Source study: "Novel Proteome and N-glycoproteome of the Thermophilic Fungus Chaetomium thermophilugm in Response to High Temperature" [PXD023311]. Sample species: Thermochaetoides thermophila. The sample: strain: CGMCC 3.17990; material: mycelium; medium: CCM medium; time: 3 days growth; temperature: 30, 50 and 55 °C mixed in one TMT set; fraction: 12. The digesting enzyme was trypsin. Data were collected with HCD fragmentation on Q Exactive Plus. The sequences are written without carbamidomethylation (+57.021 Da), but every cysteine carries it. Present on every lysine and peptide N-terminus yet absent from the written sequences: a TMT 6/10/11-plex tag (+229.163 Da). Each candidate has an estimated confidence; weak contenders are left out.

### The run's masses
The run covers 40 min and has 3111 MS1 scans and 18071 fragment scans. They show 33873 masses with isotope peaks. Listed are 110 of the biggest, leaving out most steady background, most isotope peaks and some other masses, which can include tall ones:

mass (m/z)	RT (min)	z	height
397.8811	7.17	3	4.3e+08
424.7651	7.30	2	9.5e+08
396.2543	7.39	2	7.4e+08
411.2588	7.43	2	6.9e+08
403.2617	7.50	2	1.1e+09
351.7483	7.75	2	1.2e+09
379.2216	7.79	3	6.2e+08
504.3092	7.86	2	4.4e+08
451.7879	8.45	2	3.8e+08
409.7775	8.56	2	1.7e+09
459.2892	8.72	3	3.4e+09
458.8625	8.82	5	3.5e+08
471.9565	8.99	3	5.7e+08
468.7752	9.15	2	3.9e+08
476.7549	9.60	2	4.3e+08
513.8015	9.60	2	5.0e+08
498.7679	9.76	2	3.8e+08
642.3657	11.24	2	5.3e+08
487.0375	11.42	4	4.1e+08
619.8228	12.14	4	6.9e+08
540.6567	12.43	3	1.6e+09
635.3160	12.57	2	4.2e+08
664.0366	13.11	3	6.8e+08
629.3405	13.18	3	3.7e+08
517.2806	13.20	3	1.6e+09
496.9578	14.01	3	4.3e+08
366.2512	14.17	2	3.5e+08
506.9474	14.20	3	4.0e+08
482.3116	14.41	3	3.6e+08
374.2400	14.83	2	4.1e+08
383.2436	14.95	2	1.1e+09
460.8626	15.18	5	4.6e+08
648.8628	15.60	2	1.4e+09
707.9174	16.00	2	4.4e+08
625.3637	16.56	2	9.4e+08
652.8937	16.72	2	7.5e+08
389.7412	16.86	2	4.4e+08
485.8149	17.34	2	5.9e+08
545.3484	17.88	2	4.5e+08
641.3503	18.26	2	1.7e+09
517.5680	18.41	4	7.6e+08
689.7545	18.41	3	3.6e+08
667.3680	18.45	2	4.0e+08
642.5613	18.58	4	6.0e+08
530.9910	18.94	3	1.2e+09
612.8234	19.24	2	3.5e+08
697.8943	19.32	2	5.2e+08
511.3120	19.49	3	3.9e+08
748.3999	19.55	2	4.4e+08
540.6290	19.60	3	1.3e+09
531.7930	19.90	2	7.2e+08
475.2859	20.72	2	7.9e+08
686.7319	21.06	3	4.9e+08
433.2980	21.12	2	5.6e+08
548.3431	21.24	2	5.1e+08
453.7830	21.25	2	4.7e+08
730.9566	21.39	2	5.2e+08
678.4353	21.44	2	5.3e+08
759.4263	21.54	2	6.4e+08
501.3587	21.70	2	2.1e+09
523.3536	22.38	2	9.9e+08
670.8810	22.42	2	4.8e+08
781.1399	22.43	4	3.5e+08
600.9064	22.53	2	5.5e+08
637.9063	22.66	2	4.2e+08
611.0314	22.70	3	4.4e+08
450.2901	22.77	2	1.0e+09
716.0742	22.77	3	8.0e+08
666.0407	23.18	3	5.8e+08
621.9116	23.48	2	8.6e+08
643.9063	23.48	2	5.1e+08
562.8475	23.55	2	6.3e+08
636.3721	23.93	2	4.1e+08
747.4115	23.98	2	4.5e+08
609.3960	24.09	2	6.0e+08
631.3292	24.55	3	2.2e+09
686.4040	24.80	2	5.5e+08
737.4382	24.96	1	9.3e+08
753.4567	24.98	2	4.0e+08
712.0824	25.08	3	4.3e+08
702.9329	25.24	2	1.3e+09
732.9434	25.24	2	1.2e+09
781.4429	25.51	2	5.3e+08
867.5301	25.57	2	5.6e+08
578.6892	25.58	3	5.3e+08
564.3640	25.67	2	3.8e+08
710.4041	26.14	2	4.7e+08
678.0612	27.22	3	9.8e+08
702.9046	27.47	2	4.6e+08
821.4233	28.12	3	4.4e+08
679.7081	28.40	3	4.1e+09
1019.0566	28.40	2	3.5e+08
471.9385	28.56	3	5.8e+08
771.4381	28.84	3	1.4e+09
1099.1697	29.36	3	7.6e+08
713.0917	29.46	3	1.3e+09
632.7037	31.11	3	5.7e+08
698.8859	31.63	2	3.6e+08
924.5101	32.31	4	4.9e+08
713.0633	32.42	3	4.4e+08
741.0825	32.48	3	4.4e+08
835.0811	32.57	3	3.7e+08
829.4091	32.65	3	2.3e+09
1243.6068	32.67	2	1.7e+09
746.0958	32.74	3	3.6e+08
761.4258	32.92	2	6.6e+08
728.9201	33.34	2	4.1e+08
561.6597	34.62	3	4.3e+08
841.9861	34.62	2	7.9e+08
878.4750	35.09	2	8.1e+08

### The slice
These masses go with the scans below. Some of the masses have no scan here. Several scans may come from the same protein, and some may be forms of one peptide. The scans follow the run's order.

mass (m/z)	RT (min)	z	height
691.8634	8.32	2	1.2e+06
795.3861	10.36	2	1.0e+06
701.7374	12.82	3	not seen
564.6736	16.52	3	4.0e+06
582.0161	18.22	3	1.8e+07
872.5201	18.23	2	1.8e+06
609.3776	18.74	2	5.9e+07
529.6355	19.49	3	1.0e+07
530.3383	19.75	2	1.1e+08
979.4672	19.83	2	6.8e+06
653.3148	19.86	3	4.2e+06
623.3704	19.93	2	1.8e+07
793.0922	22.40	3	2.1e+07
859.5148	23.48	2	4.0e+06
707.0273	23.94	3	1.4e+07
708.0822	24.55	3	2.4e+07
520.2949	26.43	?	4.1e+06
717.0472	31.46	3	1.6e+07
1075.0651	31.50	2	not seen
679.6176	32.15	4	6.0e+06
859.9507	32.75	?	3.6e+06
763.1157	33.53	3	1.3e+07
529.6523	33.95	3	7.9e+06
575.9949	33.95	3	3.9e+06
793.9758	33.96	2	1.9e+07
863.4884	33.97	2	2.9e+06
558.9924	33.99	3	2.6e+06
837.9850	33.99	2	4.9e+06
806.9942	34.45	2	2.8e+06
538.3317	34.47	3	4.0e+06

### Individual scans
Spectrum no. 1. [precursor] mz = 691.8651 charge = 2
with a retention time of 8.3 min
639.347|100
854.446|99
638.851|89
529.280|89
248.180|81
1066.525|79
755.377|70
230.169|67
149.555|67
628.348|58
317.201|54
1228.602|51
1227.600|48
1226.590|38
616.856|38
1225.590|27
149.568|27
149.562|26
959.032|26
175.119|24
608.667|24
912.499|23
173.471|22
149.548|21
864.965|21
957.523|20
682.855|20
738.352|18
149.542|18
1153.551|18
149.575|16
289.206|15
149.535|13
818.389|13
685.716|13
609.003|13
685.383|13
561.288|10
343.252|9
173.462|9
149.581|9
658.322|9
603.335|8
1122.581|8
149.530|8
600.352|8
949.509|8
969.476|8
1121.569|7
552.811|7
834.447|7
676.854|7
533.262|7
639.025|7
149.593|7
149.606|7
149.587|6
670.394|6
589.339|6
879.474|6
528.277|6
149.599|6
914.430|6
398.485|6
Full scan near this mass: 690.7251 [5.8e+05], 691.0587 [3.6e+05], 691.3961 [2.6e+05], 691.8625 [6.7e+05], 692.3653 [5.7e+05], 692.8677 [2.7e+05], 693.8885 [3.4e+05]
ID: SPDVPPGSNQR
Conf.: firm
Protein: laccase (CTHT_0020300, G0S3A5, Chaetomium thermophilum)
Peak assignments:
y1: 175.119
y6: 658.322
y7: 755.377
y8: 854.446
y9: 969.476
y10: 1066.525
b1: 317.201
b3: 529.280
b4: 628.348
b7: 879.474
y7-NH3: 738.352
a1: 289.206
a4: 600.352
precursor-H2O++: 682.855
tag ion: 230.169

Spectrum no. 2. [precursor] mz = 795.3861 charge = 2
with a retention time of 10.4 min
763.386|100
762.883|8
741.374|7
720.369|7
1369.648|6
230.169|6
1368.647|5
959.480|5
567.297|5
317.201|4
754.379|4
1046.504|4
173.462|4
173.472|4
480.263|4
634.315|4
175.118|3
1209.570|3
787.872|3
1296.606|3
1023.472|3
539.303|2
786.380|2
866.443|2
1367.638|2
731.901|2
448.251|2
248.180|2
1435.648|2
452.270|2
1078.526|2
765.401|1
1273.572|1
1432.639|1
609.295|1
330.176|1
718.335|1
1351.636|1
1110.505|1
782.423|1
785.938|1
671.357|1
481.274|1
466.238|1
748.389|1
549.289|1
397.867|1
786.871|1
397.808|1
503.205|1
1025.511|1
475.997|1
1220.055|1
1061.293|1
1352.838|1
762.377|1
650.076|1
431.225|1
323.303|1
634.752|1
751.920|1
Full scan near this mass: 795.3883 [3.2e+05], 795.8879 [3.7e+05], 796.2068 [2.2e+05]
ID: SYSPTTM(ox)ETTAR
Conf.: firm
Protein: Putative ubiquitin fusion degradation protein (CTHT_0001560, G0RZ35, Chaetomium thermophilum)
Peak assignments:
y1: 175.118
y4: 448.251
y9: 1023.472
y10: 1110.505
y11: 1273.572
b1: 317.201
b2: 480.263
b3: 567.297
b5: 765.401
b6: 866.443
y3-NH3: 330.176
y4-NH3: 431.225
y9-CH4SO: 959.480
y10-CH4SO: 1046.504
y11-CH4SO: 1209.570
b3-H2O: 549.289
b8-CH4SO: 1078.526
a2: 452.270
a3: 539.303
precursor-CH4SO++: 763.386
precursor-H2O++: 786.380
precursor-NH3++: 786.871
tag ion: 230.169

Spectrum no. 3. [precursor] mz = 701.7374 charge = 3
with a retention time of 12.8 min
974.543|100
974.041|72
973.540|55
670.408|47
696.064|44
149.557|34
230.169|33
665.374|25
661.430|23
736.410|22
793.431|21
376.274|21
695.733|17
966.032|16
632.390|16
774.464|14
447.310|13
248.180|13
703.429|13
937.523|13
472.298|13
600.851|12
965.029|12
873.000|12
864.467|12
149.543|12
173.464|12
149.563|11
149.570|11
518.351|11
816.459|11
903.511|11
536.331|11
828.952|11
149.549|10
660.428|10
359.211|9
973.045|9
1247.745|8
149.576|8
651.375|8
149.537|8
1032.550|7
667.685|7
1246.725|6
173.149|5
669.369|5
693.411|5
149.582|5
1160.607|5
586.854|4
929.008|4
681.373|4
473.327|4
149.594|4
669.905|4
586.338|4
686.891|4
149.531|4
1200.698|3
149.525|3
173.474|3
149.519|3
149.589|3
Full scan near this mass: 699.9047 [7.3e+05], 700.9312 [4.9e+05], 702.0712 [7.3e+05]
ID: ELNKQEEAANAAK
Conf.: firm
Protein: LYR family protein (CTHT_0012300, G0S145, Chaetomium thermophilum)
Peak assignments:
y1: 376.274
y2: 447.310
y3: 518.351
y4: 632.390
y5: 703.429
y6: 774.464
y7: 903.511
y8: 1032.550
y9: 1160.607
y11++: 816.459
y12++: 873.000
b1: 359.211
b2: 472.298
b3: 586.338
b5++: 536.331
b6: 1200.698
b6++: 600.851
b7++: 665.374
b9++: 736.410
b10++: 793.431
b11++: 828.952
b12++: 864.467
precursor-H2O+++: 695.733
precursor-NH3+++: 696.064
tag ion: 230.169

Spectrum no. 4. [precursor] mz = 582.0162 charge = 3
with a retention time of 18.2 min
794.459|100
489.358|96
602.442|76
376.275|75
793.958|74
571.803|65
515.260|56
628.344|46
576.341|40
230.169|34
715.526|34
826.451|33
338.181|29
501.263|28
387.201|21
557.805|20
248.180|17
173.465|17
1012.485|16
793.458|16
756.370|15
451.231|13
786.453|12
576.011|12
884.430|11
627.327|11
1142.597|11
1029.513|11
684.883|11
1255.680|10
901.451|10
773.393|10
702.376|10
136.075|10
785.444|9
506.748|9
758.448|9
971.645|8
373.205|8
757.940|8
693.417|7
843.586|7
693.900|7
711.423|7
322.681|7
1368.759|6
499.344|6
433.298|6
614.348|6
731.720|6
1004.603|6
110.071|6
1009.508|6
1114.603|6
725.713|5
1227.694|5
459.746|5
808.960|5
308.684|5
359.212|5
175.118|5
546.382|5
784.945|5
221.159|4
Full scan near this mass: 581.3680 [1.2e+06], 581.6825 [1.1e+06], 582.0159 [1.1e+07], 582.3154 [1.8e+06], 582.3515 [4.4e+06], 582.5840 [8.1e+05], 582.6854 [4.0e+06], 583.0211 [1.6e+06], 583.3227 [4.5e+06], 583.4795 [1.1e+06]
ID: EREEQQLLLK
Conf.: firm
Protein: Uncharacterized protein (CTHT_0003030, G0RZI0, Chaetomium thermophilum)
Peak assignments:
y1: 376.275
y2: 489.358
y3: 602.442
y4: 715.526
y5: 843.586
y6: 971.645
y9++: 693.417
b1: 359.212
b3++: 322.681
b4: 773.393
b4++: 387.201
b5: 901.451
b5++: 451.231
b6: 1029.513
b6++: 515.260
b7: 1142.597
b7++: 571.803
b8: 1255.680
b8++: 628.344
b9: 1368.759
b9++: 684.883
b3-NH3: 627.327
b4-NH3: 756.370
b5-NH3: 884.430
b6-NH3: 1012.485
b6-NH3++: 506.748
a7: 1114.603
a8: 1227.694
precursor-H2O+++: 576.011
precursor-NH3+++: 576.341
tag ion: 230.169

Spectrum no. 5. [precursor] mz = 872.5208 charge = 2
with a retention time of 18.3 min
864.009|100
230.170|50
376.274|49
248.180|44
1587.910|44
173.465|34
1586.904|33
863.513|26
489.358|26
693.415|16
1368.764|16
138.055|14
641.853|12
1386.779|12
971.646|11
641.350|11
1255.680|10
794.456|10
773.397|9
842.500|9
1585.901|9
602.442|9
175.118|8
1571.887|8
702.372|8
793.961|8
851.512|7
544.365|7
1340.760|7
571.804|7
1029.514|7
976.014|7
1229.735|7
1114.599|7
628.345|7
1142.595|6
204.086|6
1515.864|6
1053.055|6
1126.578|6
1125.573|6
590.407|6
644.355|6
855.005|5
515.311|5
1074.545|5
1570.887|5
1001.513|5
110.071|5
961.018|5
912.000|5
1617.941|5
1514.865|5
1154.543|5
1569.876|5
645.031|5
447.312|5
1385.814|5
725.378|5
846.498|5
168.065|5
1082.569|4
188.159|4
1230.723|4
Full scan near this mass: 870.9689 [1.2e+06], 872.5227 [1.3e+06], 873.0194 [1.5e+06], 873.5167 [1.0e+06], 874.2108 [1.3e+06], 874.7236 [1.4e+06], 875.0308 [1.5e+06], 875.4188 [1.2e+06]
The same neutral mass as scan 4, in a different charge state and at about the same time. Recurring here: that scan's b8, b8++, b9, y1, y2, y3, y6 and y9++.
ID: EREEQQLLLK
Conf.: firm
Protein: Uncharacterized protein (CTHT_0003030, G0RZI0, Chaetomium thermophilum)
Peak assignments:
y1: 376.274
y2: 489.358
y3: 602.442
y6: 971.646
y8: 1229.735
y9++: 693.415
b2: 515.311
b3: 644.355
b4: 773.397
b6: 1029.514
b7: 1142.595
b7++: 571.804
b8: 1255.680
b8++: 628.345
b9: 1368.764
b7-NH3: 1125.573
a6: 1001.513
a7: 1114.599
precursor-H2O++: 863.513
precursor-NH3++: 864.009
tag ion: 230.170
b7-NH3 M+1: 1126.578

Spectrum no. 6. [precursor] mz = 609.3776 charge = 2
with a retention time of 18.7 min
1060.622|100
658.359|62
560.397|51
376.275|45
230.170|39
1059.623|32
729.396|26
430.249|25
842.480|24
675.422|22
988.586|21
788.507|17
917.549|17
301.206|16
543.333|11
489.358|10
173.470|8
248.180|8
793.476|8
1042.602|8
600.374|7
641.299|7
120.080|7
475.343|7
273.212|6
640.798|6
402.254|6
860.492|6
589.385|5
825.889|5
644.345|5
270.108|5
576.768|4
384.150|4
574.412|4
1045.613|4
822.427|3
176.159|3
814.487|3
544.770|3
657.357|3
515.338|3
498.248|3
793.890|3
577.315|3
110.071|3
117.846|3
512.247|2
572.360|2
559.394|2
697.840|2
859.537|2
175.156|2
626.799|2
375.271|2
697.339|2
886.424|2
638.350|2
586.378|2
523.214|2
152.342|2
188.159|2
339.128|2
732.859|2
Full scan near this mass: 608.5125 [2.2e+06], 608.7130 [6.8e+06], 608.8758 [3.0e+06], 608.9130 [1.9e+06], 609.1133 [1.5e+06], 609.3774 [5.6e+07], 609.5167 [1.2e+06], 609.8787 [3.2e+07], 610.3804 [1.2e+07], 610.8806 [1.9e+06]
ID: AEIDAIK
Conf.: tentative
Not ruled out: AELDALK, speculative
Protein: Putative heat shock protein (CTHT_0058070, G0SCQ6, Chaetomium thermophilum), if the peptide is right
Peak assignments (best match):
y1: 376.275
y2: 489.358
y3: 560.397
y4: 675.422
y5: 788.507
y6: 917.549
b1: 301.206
b2: 430.249
b3: 543.333
b4: 658.359
b5: 729.396
b6: 842.480
a1: 273.212
a2: 402.254
a3: 515.338
a6: 814.487
precursor-H2O++: 600.374
tag ion: 230.170

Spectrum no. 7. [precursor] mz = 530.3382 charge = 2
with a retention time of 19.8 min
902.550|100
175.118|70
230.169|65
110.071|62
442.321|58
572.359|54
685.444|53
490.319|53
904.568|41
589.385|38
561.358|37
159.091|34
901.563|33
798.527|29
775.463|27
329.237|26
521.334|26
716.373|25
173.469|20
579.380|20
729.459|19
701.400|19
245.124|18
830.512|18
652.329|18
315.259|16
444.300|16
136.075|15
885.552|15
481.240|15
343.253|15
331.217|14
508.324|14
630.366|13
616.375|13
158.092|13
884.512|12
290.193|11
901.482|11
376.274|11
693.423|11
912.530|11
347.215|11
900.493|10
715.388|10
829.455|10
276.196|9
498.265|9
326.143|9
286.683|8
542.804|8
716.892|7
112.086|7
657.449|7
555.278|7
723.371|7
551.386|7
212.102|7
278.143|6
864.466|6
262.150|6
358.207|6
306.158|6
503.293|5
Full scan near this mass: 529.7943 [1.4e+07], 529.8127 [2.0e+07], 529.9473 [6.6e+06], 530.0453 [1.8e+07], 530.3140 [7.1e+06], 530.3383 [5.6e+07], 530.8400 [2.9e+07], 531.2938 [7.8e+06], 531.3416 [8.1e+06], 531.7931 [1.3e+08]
ID: TIQILSR
Conf.: firm
Protein: Putative heat shock protein (CTHT_0058070, G0SCQ6, Chaetomium thermophilum)
Peak assignments:
y1: 175.118
y2: 262.150
y5: 616.375
y6: 729.459
b1: 331.217
b2: 444.300
b3: 572.359
b4: 685.444
b5: 798.527
b6: 885.552
y1-NH3: 158.092
y2-NH3: 245.124
y3-NH3: 358.207
a4: 657.449
precursor-H2O++: 521.334
imm R-NH3: 112.086
tag ion: 230.169
Probable second peptide in the scan: VLHNPNNWHWVNK, 4+, precursor 529.80. Ions: y1 376.274, b2 442.321, y2 490.319, b3 579.380, y3 589.385, b4 693.423, y4 775.463

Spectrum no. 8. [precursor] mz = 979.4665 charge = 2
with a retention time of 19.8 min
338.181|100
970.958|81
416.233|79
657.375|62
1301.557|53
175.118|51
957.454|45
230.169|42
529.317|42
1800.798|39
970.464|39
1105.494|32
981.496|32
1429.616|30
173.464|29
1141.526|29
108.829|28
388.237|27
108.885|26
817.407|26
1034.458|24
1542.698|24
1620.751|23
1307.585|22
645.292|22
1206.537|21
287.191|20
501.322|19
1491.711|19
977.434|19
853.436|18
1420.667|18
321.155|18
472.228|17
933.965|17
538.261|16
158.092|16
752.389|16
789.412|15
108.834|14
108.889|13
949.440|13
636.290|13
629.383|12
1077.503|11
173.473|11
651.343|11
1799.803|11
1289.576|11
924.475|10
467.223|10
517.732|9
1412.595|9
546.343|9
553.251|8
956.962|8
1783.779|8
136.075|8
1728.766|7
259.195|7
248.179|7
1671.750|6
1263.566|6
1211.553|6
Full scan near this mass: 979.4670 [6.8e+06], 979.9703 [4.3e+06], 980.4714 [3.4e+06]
ID: GELQCCGATTLAEYR
Conf.: firm
Protein: Putative heat shock protein (CTHT_0058070, G0SCQ6, Chaetomium thermophilum)
Peak assignments:
y1: 175.118
y2: 338.181
y3: 467.223
y4: 538.261
y5: 651.343
y6: 752.389
y7: 853.436
y8: 924.475
y9: 981.496
y10: 1141.526
y11: 1301.557
y12: 1429.616
y13: 1542.698
y14: 1671.750
b1: 287.191
b2: 416.233
b3: 529.317
b4: 657.375
b5: 817.407
b6: 977.434
b7: 1034.458
b8: 1105.494
b9: 1206.537
b10: 1307.585
b11: 1420.667
b12: 1491.711
b13: 1620.751
y1-NH3: 158.092
y2-NH3: 321.155
y12-NH3: 1412.595
b10-H2O: 1289.576
a1: 259.195
a2: 388.237
a3: 501.322
a4: 629.383
a5: 789.412
a6: 949.440
a8: 1077.503
precursor-H2O++: 970.464
precursor-NH3++: 970.958
imm Y: 136.075
tag ion: 230.169

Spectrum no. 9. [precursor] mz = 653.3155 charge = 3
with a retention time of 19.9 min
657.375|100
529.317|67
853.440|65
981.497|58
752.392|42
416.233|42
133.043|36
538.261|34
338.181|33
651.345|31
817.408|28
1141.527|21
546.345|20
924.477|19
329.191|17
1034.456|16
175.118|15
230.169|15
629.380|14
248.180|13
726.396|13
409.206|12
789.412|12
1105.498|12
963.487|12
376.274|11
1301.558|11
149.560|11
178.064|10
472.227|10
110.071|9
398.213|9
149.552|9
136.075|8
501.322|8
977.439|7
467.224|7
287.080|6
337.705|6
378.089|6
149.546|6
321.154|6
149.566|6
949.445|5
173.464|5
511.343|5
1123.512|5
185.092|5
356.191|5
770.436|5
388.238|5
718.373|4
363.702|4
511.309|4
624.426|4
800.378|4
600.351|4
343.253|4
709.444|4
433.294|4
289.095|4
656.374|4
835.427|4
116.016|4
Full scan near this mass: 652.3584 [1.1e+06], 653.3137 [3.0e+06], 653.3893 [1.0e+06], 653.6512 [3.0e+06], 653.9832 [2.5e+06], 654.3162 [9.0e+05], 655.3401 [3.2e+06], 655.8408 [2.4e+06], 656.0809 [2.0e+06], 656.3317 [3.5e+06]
Same neutral mass as scan 8, in a different charge state and at about the same time. Recurring here: that scan's y4, y5, y6, y7, y8, y9, y10 and y11.
ID: GELQCCGATTLAEYR
Conf.: firm
Protein: Putative heat shock protein (CTHT_0058070, G0SCQ6, Chaetomium thermophilum)
Peak assignments:
y1: 175.118
y2: 338.181
y3: 467.224
y4: 538.261
y5: 651.345
y6: 752.392
y7: 853.440
y8: 924.477
y9: 981.497
y10: 1141.527
y11: 1301.558
b2: 416.233
b3: 529.317
b4: 657.375
b5: 817.408
b6: 977.439
b7: 1034.456
b8: 1105.498
y2-NH3: 321.154
y7-H2O: 835.427
y9-H2O: 963.487
y10-H2O: 1123.512
b3-H2O: 511.309
b5-NH3: 800.378
a2: 388.238
a3: 501.322
a4: 629.380
a5: 789.412
a6: 949.445
internal-QC: 289.095
internal-CCG: 378.089
imm C(cam): 133.043
imm Y: 136.075
tag ion: 230.169

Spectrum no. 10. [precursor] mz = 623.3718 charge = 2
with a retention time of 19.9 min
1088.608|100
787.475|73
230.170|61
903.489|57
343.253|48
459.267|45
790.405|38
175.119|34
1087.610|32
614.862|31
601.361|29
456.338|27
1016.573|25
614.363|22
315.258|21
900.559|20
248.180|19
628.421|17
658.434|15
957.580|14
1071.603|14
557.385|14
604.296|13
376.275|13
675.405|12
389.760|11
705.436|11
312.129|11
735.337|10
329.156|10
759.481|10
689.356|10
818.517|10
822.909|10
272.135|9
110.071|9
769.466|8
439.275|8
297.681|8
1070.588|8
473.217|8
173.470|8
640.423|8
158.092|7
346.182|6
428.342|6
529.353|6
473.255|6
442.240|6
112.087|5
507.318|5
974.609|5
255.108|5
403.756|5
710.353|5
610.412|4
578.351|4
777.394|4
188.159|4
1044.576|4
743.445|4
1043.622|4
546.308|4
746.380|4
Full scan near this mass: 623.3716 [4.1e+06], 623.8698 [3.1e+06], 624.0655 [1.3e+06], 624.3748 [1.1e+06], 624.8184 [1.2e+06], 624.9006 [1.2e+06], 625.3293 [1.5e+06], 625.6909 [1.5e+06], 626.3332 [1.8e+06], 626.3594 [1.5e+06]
ID: LITTEIGNR
Conf.: firm
Protein: Putative heat shock protein (CTHT_0058070, G0SCQ6, Chaetomium thermophilum)
Peak assignments:
y1: 175.119
y3: 346.182
y4: 459.267
y6: 689.356
y7: 790.405
y8: 903.489
b1: 343.253
b2: 456.338
b3: 557.385
b4: 658.434
b5: 787.475
b6: 900.559
b7: 957.580
y1-NH3: 158.092
y2-NH3: 272.135
y3-NH3: 329.156
y4-NH3: 442.240
b4-H2O: 640.423
b5-H2O: 769.466
a1: 315.258
a2: 428.342
a5: 759.481
precursor-H2O++: 614.363
precursor-NH3++: 614.862
imm R-NH3: 112.087
tag ion: 230.170

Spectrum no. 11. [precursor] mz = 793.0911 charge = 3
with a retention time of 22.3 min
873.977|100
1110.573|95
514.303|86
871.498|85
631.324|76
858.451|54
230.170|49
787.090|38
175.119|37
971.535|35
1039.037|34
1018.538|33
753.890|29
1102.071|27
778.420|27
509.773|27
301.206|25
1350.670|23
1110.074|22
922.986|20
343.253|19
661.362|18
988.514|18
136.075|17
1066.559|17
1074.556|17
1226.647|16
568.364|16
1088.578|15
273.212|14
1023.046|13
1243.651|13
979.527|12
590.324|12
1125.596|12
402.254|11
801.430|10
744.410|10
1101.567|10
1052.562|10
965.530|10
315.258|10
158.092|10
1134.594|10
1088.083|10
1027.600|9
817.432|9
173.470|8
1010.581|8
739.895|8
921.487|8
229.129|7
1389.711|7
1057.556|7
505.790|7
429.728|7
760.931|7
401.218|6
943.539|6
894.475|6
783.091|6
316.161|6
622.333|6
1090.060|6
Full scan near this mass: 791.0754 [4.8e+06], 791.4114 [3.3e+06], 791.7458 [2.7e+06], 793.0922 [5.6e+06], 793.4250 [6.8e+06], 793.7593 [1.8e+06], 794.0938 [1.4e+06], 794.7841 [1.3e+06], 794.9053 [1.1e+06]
ID: ATGGDLGGLYTDRPIAGLSSAR
Conf.: firm
Protein: Iron-sulfur cluster assembly factor IBA57 homolog, mitochondrial (CTHT_0070650, G0SHN3, Chaetomium thermophilum)
Peak assignments:
y1: 175.119
y6: 590.324
y7: 661.362
y9: 871.498
y10: 1027.600
y10++: 514.303
y16++: 817.432
y17++: 873.977
y20++: 988.514
y21++: 1039.037
b1: 301.206
b2: 402.254
b5: 631.324
b6: 744.410
b7: 801.430
b8: 858.451
b9: 971.535
b10: 1134.594
b12: 1350.670
b13++: 753.890
b16++: 894.475
b17++: 922.986
b18++: 979.527
b19++: 1023.046
b20++: 1066.559
b21++: 1102.071
y1-NH3: 158.092
y2-NH3: 229.129
y3-NH3: 316.161
y10-NH3: 1010.581
y10-NH3++: 505.790
y11-NH3: 1125.596
y12-NH3: 1226.647
y13-NH3: 1389.711
b20-H2O++: 1057.556
a1: 273.212
a9: 943.539
precursor-H2O+++: 787.090
imm Y: 136.075
tag ion: 230.170

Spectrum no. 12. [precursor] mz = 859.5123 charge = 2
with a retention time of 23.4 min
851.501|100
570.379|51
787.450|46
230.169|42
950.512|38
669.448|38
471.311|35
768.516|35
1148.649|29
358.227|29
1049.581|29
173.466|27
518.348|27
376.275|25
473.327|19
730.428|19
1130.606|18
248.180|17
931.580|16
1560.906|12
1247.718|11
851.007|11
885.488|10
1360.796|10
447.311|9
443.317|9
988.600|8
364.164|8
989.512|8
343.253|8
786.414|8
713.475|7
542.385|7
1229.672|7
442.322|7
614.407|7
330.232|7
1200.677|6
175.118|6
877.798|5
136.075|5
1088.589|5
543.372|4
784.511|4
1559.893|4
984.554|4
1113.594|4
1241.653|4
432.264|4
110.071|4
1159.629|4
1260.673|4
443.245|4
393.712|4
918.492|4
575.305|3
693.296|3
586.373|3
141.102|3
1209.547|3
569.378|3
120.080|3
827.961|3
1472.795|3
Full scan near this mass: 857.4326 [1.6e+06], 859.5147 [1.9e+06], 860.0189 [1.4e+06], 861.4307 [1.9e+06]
ID: QLVVVYGPDAAK
Conf.: firm
Protein: Iron-sulfur cluster assembly factor IBA57 homolog, mitochondrial (CTHT_0070650, G0SHN3, Chaetomium thermophilum)
Peak assignments:
y1: 376.275
y2: 447.311
y3: 518.348
y5: 730.428
y6: 787.450
y7: 950.512
y8: 1049.581
y9: 1148.649
y10: 1247.718
y11: 1360.796
b1: 358.227
b2: 471.311
b3: 570.379
b4: 669.448
b5: 768.516
b6: 931.580
b7: 988.600
b9: 1200.677
a1: 330.232
a2: 443.317
a3: 542.385
precursor-NH3++: 851.007
imm Y: 136.075
tag ion: 230.169

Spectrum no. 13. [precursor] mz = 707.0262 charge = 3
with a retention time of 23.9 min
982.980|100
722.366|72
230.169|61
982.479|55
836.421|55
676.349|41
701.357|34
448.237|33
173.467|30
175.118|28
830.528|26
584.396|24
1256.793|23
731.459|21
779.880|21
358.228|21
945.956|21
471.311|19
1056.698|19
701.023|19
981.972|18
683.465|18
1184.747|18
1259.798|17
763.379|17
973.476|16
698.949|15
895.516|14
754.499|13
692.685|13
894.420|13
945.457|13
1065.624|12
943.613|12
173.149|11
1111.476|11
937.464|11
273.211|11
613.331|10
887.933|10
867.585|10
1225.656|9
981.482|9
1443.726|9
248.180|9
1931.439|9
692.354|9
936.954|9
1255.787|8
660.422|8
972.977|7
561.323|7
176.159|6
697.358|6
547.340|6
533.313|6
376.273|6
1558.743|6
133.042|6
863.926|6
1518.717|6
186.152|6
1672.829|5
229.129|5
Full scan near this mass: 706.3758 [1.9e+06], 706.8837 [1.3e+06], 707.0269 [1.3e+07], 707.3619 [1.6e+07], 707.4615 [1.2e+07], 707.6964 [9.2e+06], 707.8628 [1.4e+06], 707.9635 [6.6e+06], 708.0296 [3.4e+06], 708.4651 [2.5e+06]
ID: no peptide assigned

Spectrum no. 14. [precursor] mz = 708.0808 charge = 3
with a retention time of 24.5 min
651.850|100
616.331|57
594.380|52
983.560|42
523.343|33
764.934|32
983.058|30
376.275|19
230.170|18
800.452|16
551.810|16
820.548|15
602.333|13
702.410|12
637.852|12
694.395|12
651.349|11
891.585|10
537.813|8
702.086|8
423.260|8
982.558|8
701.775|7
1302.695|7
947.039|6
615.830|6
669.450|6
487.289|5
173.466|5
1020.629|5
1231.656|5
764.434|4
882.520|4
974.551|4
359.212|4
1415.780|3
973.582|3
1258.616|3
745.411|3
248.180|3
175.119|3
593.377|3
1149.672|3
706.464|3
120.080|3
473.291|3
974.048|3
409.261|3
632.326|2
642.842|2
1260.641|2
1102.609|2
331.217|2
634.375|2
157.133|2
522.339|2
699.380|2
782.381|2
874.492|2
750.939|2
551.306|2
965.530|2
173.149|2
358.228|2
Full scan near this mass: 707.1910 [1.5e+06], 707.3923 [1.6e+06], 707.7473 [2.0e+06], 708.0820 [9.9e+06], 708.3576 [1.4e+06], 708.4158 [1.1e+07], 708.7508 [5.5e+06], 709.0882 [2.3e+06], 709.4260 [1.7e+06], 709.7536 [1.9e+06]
ID: EKEQEEAILAFK
Conf.: firm
Protein: Uncharacterized protein (CTHT_0003030, G0RZI0, Chaetomium thermophilum)
Peak assignments:
y1: 376.275
y2: 523.343
y3: 594.380
y5: 820.548
y6: 891.585
y7: 1020.629
y8: 1149.672
y11++: 882.520
b1: 359.212
b3++: 423.260
b4++: 487.289
b5: 1102.609
b5++: 551.810
b6: 1231.656
b6++: 616.331
b7: 1302.695
b7++: 651.850
b8: 1415.780
b9++: 764.934
b10++: 800.452
b7-H2O++: 642.842
b8-H2O++: 699.380
a1: 331.217
precursor-NH3+++: 702.410
imm F: 120.080
tag ion: 230.170

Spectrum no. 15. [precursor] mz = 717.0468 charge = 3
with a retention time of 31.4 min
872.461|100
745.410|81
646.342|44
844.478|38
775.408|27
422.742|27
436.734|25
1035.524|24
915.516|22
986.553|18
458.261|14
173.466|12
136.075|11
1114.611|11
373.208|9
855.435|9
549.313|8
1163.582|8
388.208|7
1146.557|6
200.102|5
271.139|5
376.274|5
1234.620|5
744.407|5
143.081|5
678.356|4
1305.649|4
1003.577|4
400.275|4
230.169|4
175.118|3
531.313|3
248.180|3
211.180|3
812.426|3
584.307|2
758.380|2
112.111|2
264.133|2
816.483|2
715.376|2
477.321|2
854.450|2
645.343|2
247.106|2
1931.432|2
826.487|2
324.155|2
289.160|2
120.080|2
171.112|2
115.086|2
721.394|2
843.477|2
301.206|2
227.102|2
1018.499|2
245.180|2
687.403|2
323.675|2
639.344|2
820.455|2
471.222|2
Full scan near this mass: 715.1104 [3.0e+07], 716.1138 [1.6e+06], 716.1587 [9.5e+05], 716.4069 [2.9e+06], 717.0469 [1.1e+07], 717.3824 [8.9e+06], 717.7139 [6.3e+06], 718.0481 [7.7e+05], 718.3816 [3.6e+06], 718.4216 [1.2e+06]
ID: AVMDVVAAQYPPEFLNR
Conf.: firm
Protein: Putative heat shock protein (CTHT_0058070, G0SCQ6, Chaetomium thermophilum)
Peak assignments:
y1: 175.118
y2: 289.160
y4: 549.313
y5: 678.356
y6: 775.408
y6++: 388.208
y7: 872.461
y7++: 436.734
y8: 1035.524
y9: 1163.582
y10: 1234.620
y11: 1305.649
b1: 301.206
b2: 400.275
b3: 531.313
b4: 646.342
b5: 745.410
b6: 844.478
b7: 915.516
b8: 986.553
b9: 1114.611
y6-NH3: 758.380
y7-H2O: 854.450
y7-NH3: 855.435
y8-NH3: 1018.499
y9-NH3: 1146.557
a6: 816.483
internal-AA-CO: 115.086
internal-AA: 143.081
internal-VA: 171.112
internal-AQ: 200.102
internal-PE: 227.102
internal-AAQ: 271.139
internal-PPE: 324.155
internal-PPEF: 471.222
internal-PPEFL: 584.307
imm F: 120.080
imm Y: 136.075
tag ion: 230.169

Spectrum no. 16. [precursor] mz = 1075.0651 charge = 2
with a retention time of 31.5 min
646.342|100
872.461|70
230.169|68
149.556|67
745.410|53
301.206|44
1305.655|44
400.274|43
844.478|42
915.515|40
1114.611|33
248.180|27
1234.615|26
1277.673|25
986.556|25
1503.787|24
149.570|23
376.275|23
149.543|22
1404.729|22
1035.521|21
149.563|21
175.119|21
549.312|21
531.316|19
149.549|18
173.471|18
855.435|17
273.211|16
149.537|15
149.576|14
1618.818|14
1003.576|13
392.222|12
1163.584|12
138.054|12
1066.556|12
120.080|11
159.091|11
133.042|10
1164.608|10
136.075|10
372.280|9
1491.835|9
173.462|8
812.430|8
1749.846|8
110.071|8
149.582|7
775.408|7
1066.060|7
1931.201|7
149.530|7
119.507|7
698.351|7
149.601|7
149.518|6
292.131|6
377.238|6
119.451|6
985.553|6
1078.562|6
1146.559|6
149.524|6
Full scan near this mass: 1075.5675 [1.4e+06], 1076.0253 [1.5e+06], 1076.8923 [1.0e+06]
Same neutral mass as scan 15, in a different charge state and at about the same time. Recurring here: that scan's y1, y4, y6, y7, y8, y9, y10 and y11.
ID: AVMDVVAAQYPPEFLNR
Conf.: firm
Protein: Putative heat shock protein (CTHT_0058070, G0SCQ6, Chaetomium thermophilum)
Peak assignments:
y1: 175.119
y4: 549.312
y6: 775.408
y7: 872.461
y8: 1035.521
y9: 1163.584
y10: 1234.615
y11: 1305.655
y12: 1404.729
y13: 1503.787
y14: 1618.818
y15: 1749.846
b1: 301.206
b2: 400.274
b3: 531.316
b4: 646.342
b5: 745.410
b6: 844.478
b7: 915.515
b8: 986.556
b9: 1114.611
b10: 1277.673
y7-NH3: 855.435
y9-NH3: 1146.559
a1: 273.211
a2: 372.280
precursor-H2O++: 1066.060
precursor-NH3++: 1066.556
internal-QY: 292.131
internal-PPEFLN: 698.351
imm F: 120.080
imm Y: 136.075
tag ion: 230.169

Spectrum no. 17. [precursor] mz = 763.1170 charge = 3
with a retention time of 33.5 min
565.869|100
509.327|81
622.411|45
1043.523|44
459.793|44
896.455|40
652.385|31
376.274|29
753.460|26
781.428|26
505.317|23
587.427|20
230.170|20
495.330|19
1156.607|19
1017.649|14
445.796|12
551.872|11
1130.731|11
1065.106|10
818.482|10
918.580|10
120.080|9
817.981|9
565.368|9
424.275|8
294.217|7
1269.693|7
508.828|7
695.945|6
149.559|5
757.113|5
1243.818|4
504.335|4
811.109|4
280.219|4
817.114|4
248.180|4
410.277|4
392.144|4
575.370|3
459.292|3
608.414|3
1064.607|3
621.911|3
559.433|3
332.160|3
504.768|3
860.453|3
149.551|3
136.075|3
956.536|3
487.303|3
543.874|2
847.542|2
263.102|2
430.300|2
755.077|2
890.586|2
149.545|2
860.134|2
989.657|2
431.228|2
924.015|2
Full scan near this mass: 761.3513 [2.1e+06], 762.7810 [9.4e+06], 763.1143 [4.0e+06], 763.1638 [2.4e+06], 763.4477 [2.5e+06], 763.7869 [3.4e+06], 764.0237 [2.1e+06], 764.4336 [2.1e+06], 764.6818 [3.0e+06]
ID: KPYAVLLFDEFEK selected as M+1
Conf.: firm
Protein: Putative heat shock protein (CTHT_0058070, G0SCQ6, Chaetomium thermophilum)
Peak assignments:
y1: 376.274
y2: 505.317
y3: 652.385
y4: 781.428
y5: 896.455
y6: 1043.523
y7: 1156.607
y8: 1269.693
b1: 587.427
b1++: 294.217
b3: 847.542
b3++: 424.275
b4: 918.580
b4++: 459.793
b5: 1017.649
b5++: 509.327
b6: 1130.731
b6++: 565.869
b7: 1243.818
b7++: 622.411
b8++: 695.945
b9++: 753.460
b10++: 817.981
y2-H2O: 487.303
a1: 559.433
a4: 890.586
a5: 989.657
precursor-NH3+++: 757.113
internal-FD: 263.102
internal-PYA: 332.160
internal-FDE: 392.144
internal-PYAV: 431.228
imm F: 120.080
imm Y: 136.075
tag ion: 230.170
b10++ M+1: 818.482

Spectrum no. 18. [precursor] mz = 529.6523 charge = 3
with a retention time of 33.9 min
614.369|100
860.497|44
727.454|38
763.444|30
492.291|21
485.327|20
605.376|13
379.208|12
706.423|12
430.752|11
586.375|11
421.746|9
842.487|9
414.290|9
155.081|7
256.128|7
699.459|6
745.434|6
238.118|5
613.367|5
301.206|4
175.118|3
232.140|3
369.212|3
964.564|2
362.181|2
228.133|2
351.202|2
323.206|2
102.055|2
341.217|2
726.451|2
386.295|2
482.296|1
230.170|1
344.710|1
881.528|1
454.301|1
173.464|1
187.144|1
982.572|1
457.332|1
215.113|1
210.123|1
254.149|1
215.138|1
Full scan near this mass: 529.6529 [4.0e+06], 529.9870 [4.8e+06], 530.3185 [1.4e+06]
ID: ALAELPGTLLFGR
Conf.: good
Protein: RRM domain-containing protein (CTHT_0055330, G0SBZ4, Chaetomium thermophilum)
Peak assignments:
y1: 175.118
y2: 232.140
y3: 379.208
y4: 492.291
y5: 605.376
y6: 706.423
y7: 763.444
y8: 860.497
y8++: 430.752
b1: 301.206
b2: 414.290
b3: 485.327
b4: 614.369
b5: 727.454
b7: 881.528
b8: 982.572
y2-NH3: 215.113
y3-NH3: 362.181
y6-H2O++: 344.710
y7-H2O: 745.434
y8-H2O: 842.487
y8-H2O++: 421.746
b8-H2O: 964.564
a2: 386.295
a3: 457.332
a4: 586.375
a5: 699.459
internal-PG: 155.081
internal-TL-CO: 187.144
internal-TL: 215.138
internal-PGT-H2O: 238.118
internal-PGT: 256.128
internal-LPGT: 369.212
internal-PGTLL: 482.296
imm E: 102.055
tag ion: 230.170

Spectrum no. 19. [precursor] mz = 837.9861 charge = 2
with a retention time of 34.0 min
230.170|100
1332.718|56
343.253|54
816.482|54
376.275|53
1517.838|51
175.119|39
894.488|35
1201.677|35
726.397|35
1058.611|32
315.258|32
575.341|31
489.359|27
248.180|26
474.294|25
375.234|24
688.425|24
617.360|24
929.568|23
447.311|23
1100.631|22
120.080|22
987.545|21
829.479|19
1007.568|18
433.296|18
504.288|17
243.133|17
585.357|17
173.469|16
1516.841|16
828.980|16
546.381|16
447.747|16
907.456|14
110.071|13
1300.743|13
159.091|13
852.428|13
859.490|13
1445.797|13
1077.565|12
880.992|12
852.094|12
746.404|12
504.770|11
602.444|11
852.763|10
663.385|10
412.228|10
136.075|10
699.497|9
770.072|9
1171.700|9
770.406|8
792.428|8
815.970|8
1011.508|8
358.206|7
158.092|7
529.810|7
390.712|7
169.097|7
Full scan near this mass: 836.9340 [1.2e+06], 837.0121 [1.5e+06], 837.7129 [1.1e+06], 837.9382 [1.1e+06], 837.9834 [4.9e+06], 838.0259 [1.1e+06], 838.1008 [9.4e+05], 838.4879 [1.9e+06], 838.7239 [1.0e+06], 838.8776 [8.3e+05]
ID: IMTIQIELESLR
Conf.: firm
Protein: Putative heat shock protein (CTHT_0058070, G0SCQ6, Chaetomium thermophilum)
Peak assignments:
y1: 175.119
y3: 375.234
y5: 617.360
y6: 746.404
y7: 859.490
y8: 987.545
y9: 1100.631
y10: 1201.677
y11: 1332.718
b1: 343.253
b2: 474.294
b3: 575.341
b4: 688.425
b5: 816.482
b6: 929.568
b7: 1058.611
b8: 1171.700
b9: 1300.743
y1-NH3: 158.092
y3-NH3: 358.206
a1: 315.258
precursor-H2O++: 828.980
precursor-NH3++: 829.479
internal-IE: 243.133
tag ion: 230.170

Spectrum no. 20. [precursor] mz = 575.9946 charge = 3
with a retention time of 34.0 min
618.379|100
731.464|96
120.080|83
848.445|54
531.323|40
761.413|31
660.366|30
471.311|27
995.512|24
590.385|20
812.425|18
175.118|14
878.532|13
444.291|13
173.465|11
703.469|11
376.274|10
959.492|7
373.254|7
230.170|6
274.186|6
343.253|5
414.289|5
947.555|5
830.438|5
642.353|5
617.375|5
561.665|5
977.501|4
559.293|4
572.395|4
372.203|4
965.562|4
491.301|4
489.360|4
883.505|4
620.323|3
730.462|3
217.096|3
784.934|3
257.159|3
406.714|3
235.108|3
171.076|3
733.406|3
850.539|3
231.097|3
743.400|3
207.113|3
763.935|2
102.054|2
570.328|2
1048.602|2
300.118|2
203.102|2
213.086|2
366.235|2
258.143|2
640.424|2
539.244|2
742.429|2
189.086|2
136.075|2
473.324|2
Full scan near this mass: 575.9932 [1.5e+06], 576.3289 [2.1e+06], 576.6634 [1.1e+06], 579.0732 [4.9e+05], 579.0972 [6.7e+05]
ID: LAGFLFSTESAVVR
Conf.: firm
Protein: Putative heat shock protein (CTHT_0058070, G0SCQ6, Chaetomium thermophilum)
Peak assignments:
y1: 175.118
y2: 274.186
y3: 373.254
y4: 444.291
y5: 531.323
y6: 660.366
y7: 761.413
y8: 848.445
y9: 995.512
b1: 343.253
b2: 414.289
b3: 471.311
b4: 618.379
b5: 731.464
b6: 878.532
b7: 965.562
y2-NH3: 257.159
y6-H2O: 642.353
y7-H2O: 743.400
y7-H2O++: 372.203
y8-H2O: 830.438
y9-H2O: 977.501
b7-H2O: 947.555
b8-H2O: 1048.602
a4: 590.385
a5: 703.469
a6: 850.539
internal-ST-H2O: 171.076
internal-ST: 189.086
internal-TE-CO: 203.102
internal-FS-CO: 207.113
internal-TE-H2O: 213.086
internal-FS-H2O: 217.096
internal-TE: 231.097
internal-FS: 235.108
internal-SAV: 258.143
imm E: 102.054
imm F: 120.080
tag ion: 230.170

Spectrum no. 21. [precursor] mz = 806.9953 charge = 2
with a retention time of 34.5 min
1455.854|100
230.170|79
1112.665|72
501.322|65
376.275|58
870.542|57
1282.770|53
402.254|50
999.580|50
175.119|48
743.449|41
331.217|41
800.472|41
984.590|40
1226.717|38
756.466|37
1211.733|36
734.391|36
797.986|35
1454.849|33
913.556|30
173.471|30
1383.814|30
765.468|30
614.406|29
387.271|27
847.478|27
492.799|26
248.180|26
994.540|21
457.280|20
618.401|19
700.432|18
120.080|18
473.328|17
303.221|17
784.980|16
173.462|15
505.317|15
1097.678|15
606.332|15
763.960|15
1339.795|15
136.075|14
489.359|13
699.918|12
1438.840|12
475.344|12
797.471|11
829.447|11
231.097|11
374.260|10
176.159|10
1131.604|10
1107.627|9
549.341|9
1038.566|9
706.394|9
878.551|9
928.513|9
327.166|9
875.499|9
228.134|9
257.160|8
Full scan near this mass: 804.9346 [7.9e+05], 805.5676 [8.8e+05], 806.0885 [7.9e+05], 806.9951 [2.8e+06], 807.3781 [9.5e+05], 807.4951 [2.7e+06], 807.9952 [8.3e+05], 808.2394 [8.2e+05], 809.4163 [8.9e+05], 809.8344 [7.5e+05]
ID: TAVIEGLALEIVR
Conf.: firm
Protein: Putative heat shock protein (CTHT_0058070, G0SCQ6, Chaetomium thermophilum)
Peak assignments:
y1: 175.119
y3: 387.271
y6: 700.432
y8: 870.542
y9: 999.580
y10: 1112.665
y11: 1211.733
y12: 1282.770
b1: 331.217
b2: 402.254
b3: 501.322
b4: 614.406
b5: 743.449
b6: 800.472
b7: 913.556
b8: 984.590
b9: 1097.678
b10: 1226.717
b11: 1339.795
y2-NH3: 257.160
a1: 303.221
a2: 374.260
a3: 473.328
precursor-H2O++: 797.986
tag ion: 230.170

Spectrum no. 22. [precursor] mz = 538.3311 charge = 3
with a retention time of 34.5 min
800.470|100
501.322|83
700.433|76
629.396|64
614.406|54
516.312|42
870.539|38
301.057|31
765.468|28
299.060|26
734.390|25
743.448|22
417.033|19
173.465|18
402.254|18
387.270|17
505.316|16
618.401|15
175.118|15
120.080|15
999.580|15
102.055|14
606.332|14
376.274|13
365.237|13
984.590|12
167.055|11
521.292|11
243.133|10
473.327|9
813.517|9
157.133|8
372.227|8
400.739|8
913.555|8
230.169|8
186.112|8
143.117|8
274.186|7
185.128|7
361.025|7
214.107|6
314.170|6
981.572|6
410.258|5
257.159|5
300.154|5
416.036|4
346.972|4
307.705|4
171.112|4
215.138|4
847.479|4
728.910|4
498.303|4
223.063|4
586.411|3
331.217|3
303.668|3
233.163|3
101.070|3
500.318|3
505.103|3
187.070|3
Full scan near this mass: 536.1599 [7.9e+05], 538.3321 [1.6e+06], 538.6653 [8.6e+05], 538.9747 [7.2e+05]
The same neutral mass as scan 21, in a different charge state and at about the same time. Shared peaks include scan 21's b6, b7, b8, y1, y3, y6, y8 and y9.
ID: TAVIEGLALEIVR
Conf.: firm
Protein: Putative heat shock protein (CTHT_0058070, G0SCQ6, Chaetomium thermophilum)
Peak assignments:
y1: 175.118
y2: 274.186
y3: 387.270
y4: 516.312
y5: 629.396
y6: 700.433
y7: 813.517
y8: 870.539
y9: 999.580
b1: 331.217
b2: 402.254
b3: 501.322
b4: 614.406
b5: 743.448
b6: 800.470
b7: 913.555
b8: 984.590
y2-NH3: 257.159
y4-H2O: 498.303
y9-H2O: 981.572
a3: 473.327
a4: 586.411
internal-AV-CO: 143.117
internal-LA-CO: 157.133
internal-AV: 171.112
internal-LA: 185.128
internal-EG: 187.070
internal-IE-CO: 215.138
internal-IE: 243.133
internal-IEG: 300.154
internal-ALE: 314.170
imm E: 102.055
tag ion: 230.169

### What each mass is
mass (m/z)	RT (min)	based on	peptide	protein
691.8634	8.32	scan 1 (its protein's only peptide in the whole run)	SPDVPPGSNQR	laccase (G0S3A5) (rests on one peptide)
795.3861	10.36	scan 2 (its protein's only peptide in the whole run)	SYSPTTM(ox)ETTAR	Putative ubiquitin fusion degradation protein (G0RZ35) (rests on one peptide)
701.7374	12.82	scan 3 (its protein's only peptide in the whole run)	ELNKQEEAANAAK	LYR family protein (G0S145) (rests on one peptide)
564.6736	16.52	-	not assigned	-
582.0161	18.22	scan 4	EREEQQLLLK	Uncharacterized protein (G0RZI0)
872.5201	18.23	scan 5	EREEQQLLLK	Uncharacterized protein (G0RZI0)
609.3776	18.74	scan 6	AEIDAIK (only a guess)	Putative heat shock protein (G0SCQ6), if the peptide is right
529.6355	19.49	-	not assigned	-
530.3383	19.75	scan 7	TIQILSR	Putative heat shock protein (G0SCQ6)
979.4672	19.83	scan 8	GELQCCGATTLAEYR	Putative heat shock protein (G0SCQ6)
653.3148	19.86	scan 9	GELQCCGATTLAEYR	Putative heat shock protein (G0SCQ6)
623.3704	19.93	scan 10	LITTEIGNR	Putative heat shock protein (G0SCQ6)
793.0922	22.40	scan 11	ATGGDLGGLYTDRPIAGLSSAR	Iron-sulfur cluster assembly factor IBA57 homolog, mitochondrial (G0SHN3)
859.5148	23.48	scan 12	QLVVVYGPDAAK	Iron-sulfur cluster assembly factor IBA57 homolog, mitochondrial (G0SHN3)
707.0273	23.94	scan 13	not assigned	-
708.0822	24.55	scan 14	EKEQEEAILAFK	Uncharacterized protein (G0RZI0)
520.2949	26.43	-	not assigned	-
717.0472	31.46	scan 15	AVMDVVAAQYPPEFLNR	Putative heat shock protein (G0SCQ6)
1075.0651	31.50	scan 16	AVMDVVAAQYPPEFLNR	Putative heat shock protein (G0SCQ6)
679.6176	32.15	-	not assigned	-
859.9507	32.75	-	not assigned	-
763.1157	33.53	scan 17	KPYAVLLFDEFEK selected as M+1	Putative heat shock protein (G0SCQ6)
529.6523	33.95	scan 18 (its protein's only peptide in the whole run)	ALAELPGTLLFGR	RRM domain-containing protein (G0SBZ4) (rests on one peptide)
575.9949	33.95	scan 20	LAGFLFSTESAVVR	Putative heat shock protein (G0SCQ6)
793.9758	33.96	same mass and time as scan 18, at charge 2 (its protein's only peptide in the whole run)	ALAELPGTLLFGR	RRM domain-containing protein (G0SBZ4) (rests on one peptide)
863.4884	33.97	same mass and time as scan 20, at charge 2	LAGFLFSTESAVVR	Putative heat shock protein (G0SCQ6)
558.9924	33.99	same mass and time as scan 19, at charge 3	IMTIQIELESLR	Putative heat shock protein (G0SCQ6)
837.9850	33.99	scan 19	IMTIQIELESLR	Putative heat shock protein (G0SCQ6)
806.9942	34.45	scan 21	TAVIEGLALEIVR	Putative heat shock protein (G0SCQ6)
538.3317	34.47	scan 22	TAVIEGLALEIVR	Putative heat shock protein (G0SCQ6)

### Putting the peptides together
- Scans 4, 5 and 14: 2 peptides of Uncharacterized protein (CTHT_0003030, G0RZI0, Chaetomium thermophilum). These scans cover residues 332-341 and 530-541 of its 742 residues.
- Scans 7, 8, 9, 10, 15, 16, 17, 19, 20, 21 and 22: 8 peptides of Putative heat shock protein (CTHT_0058070, G0SCQ6, Chaetomium thermophilum). These scans cover residues 112-118, 135-147, 228-242, 340-351, 538-551, 589-601, 669-685 and 749-757 of its 802 residues. Scan 6 may belong here too.
- Scans 11 and 12: 2 peptides of Iron-sulfur cluster assembly factor IBA57 homolog, mitochondrial (CTHT_0070650, G0SHN3, Chaetomium thermophilum). These scans cover residues 91-102 and 342-363 of its 476 residues.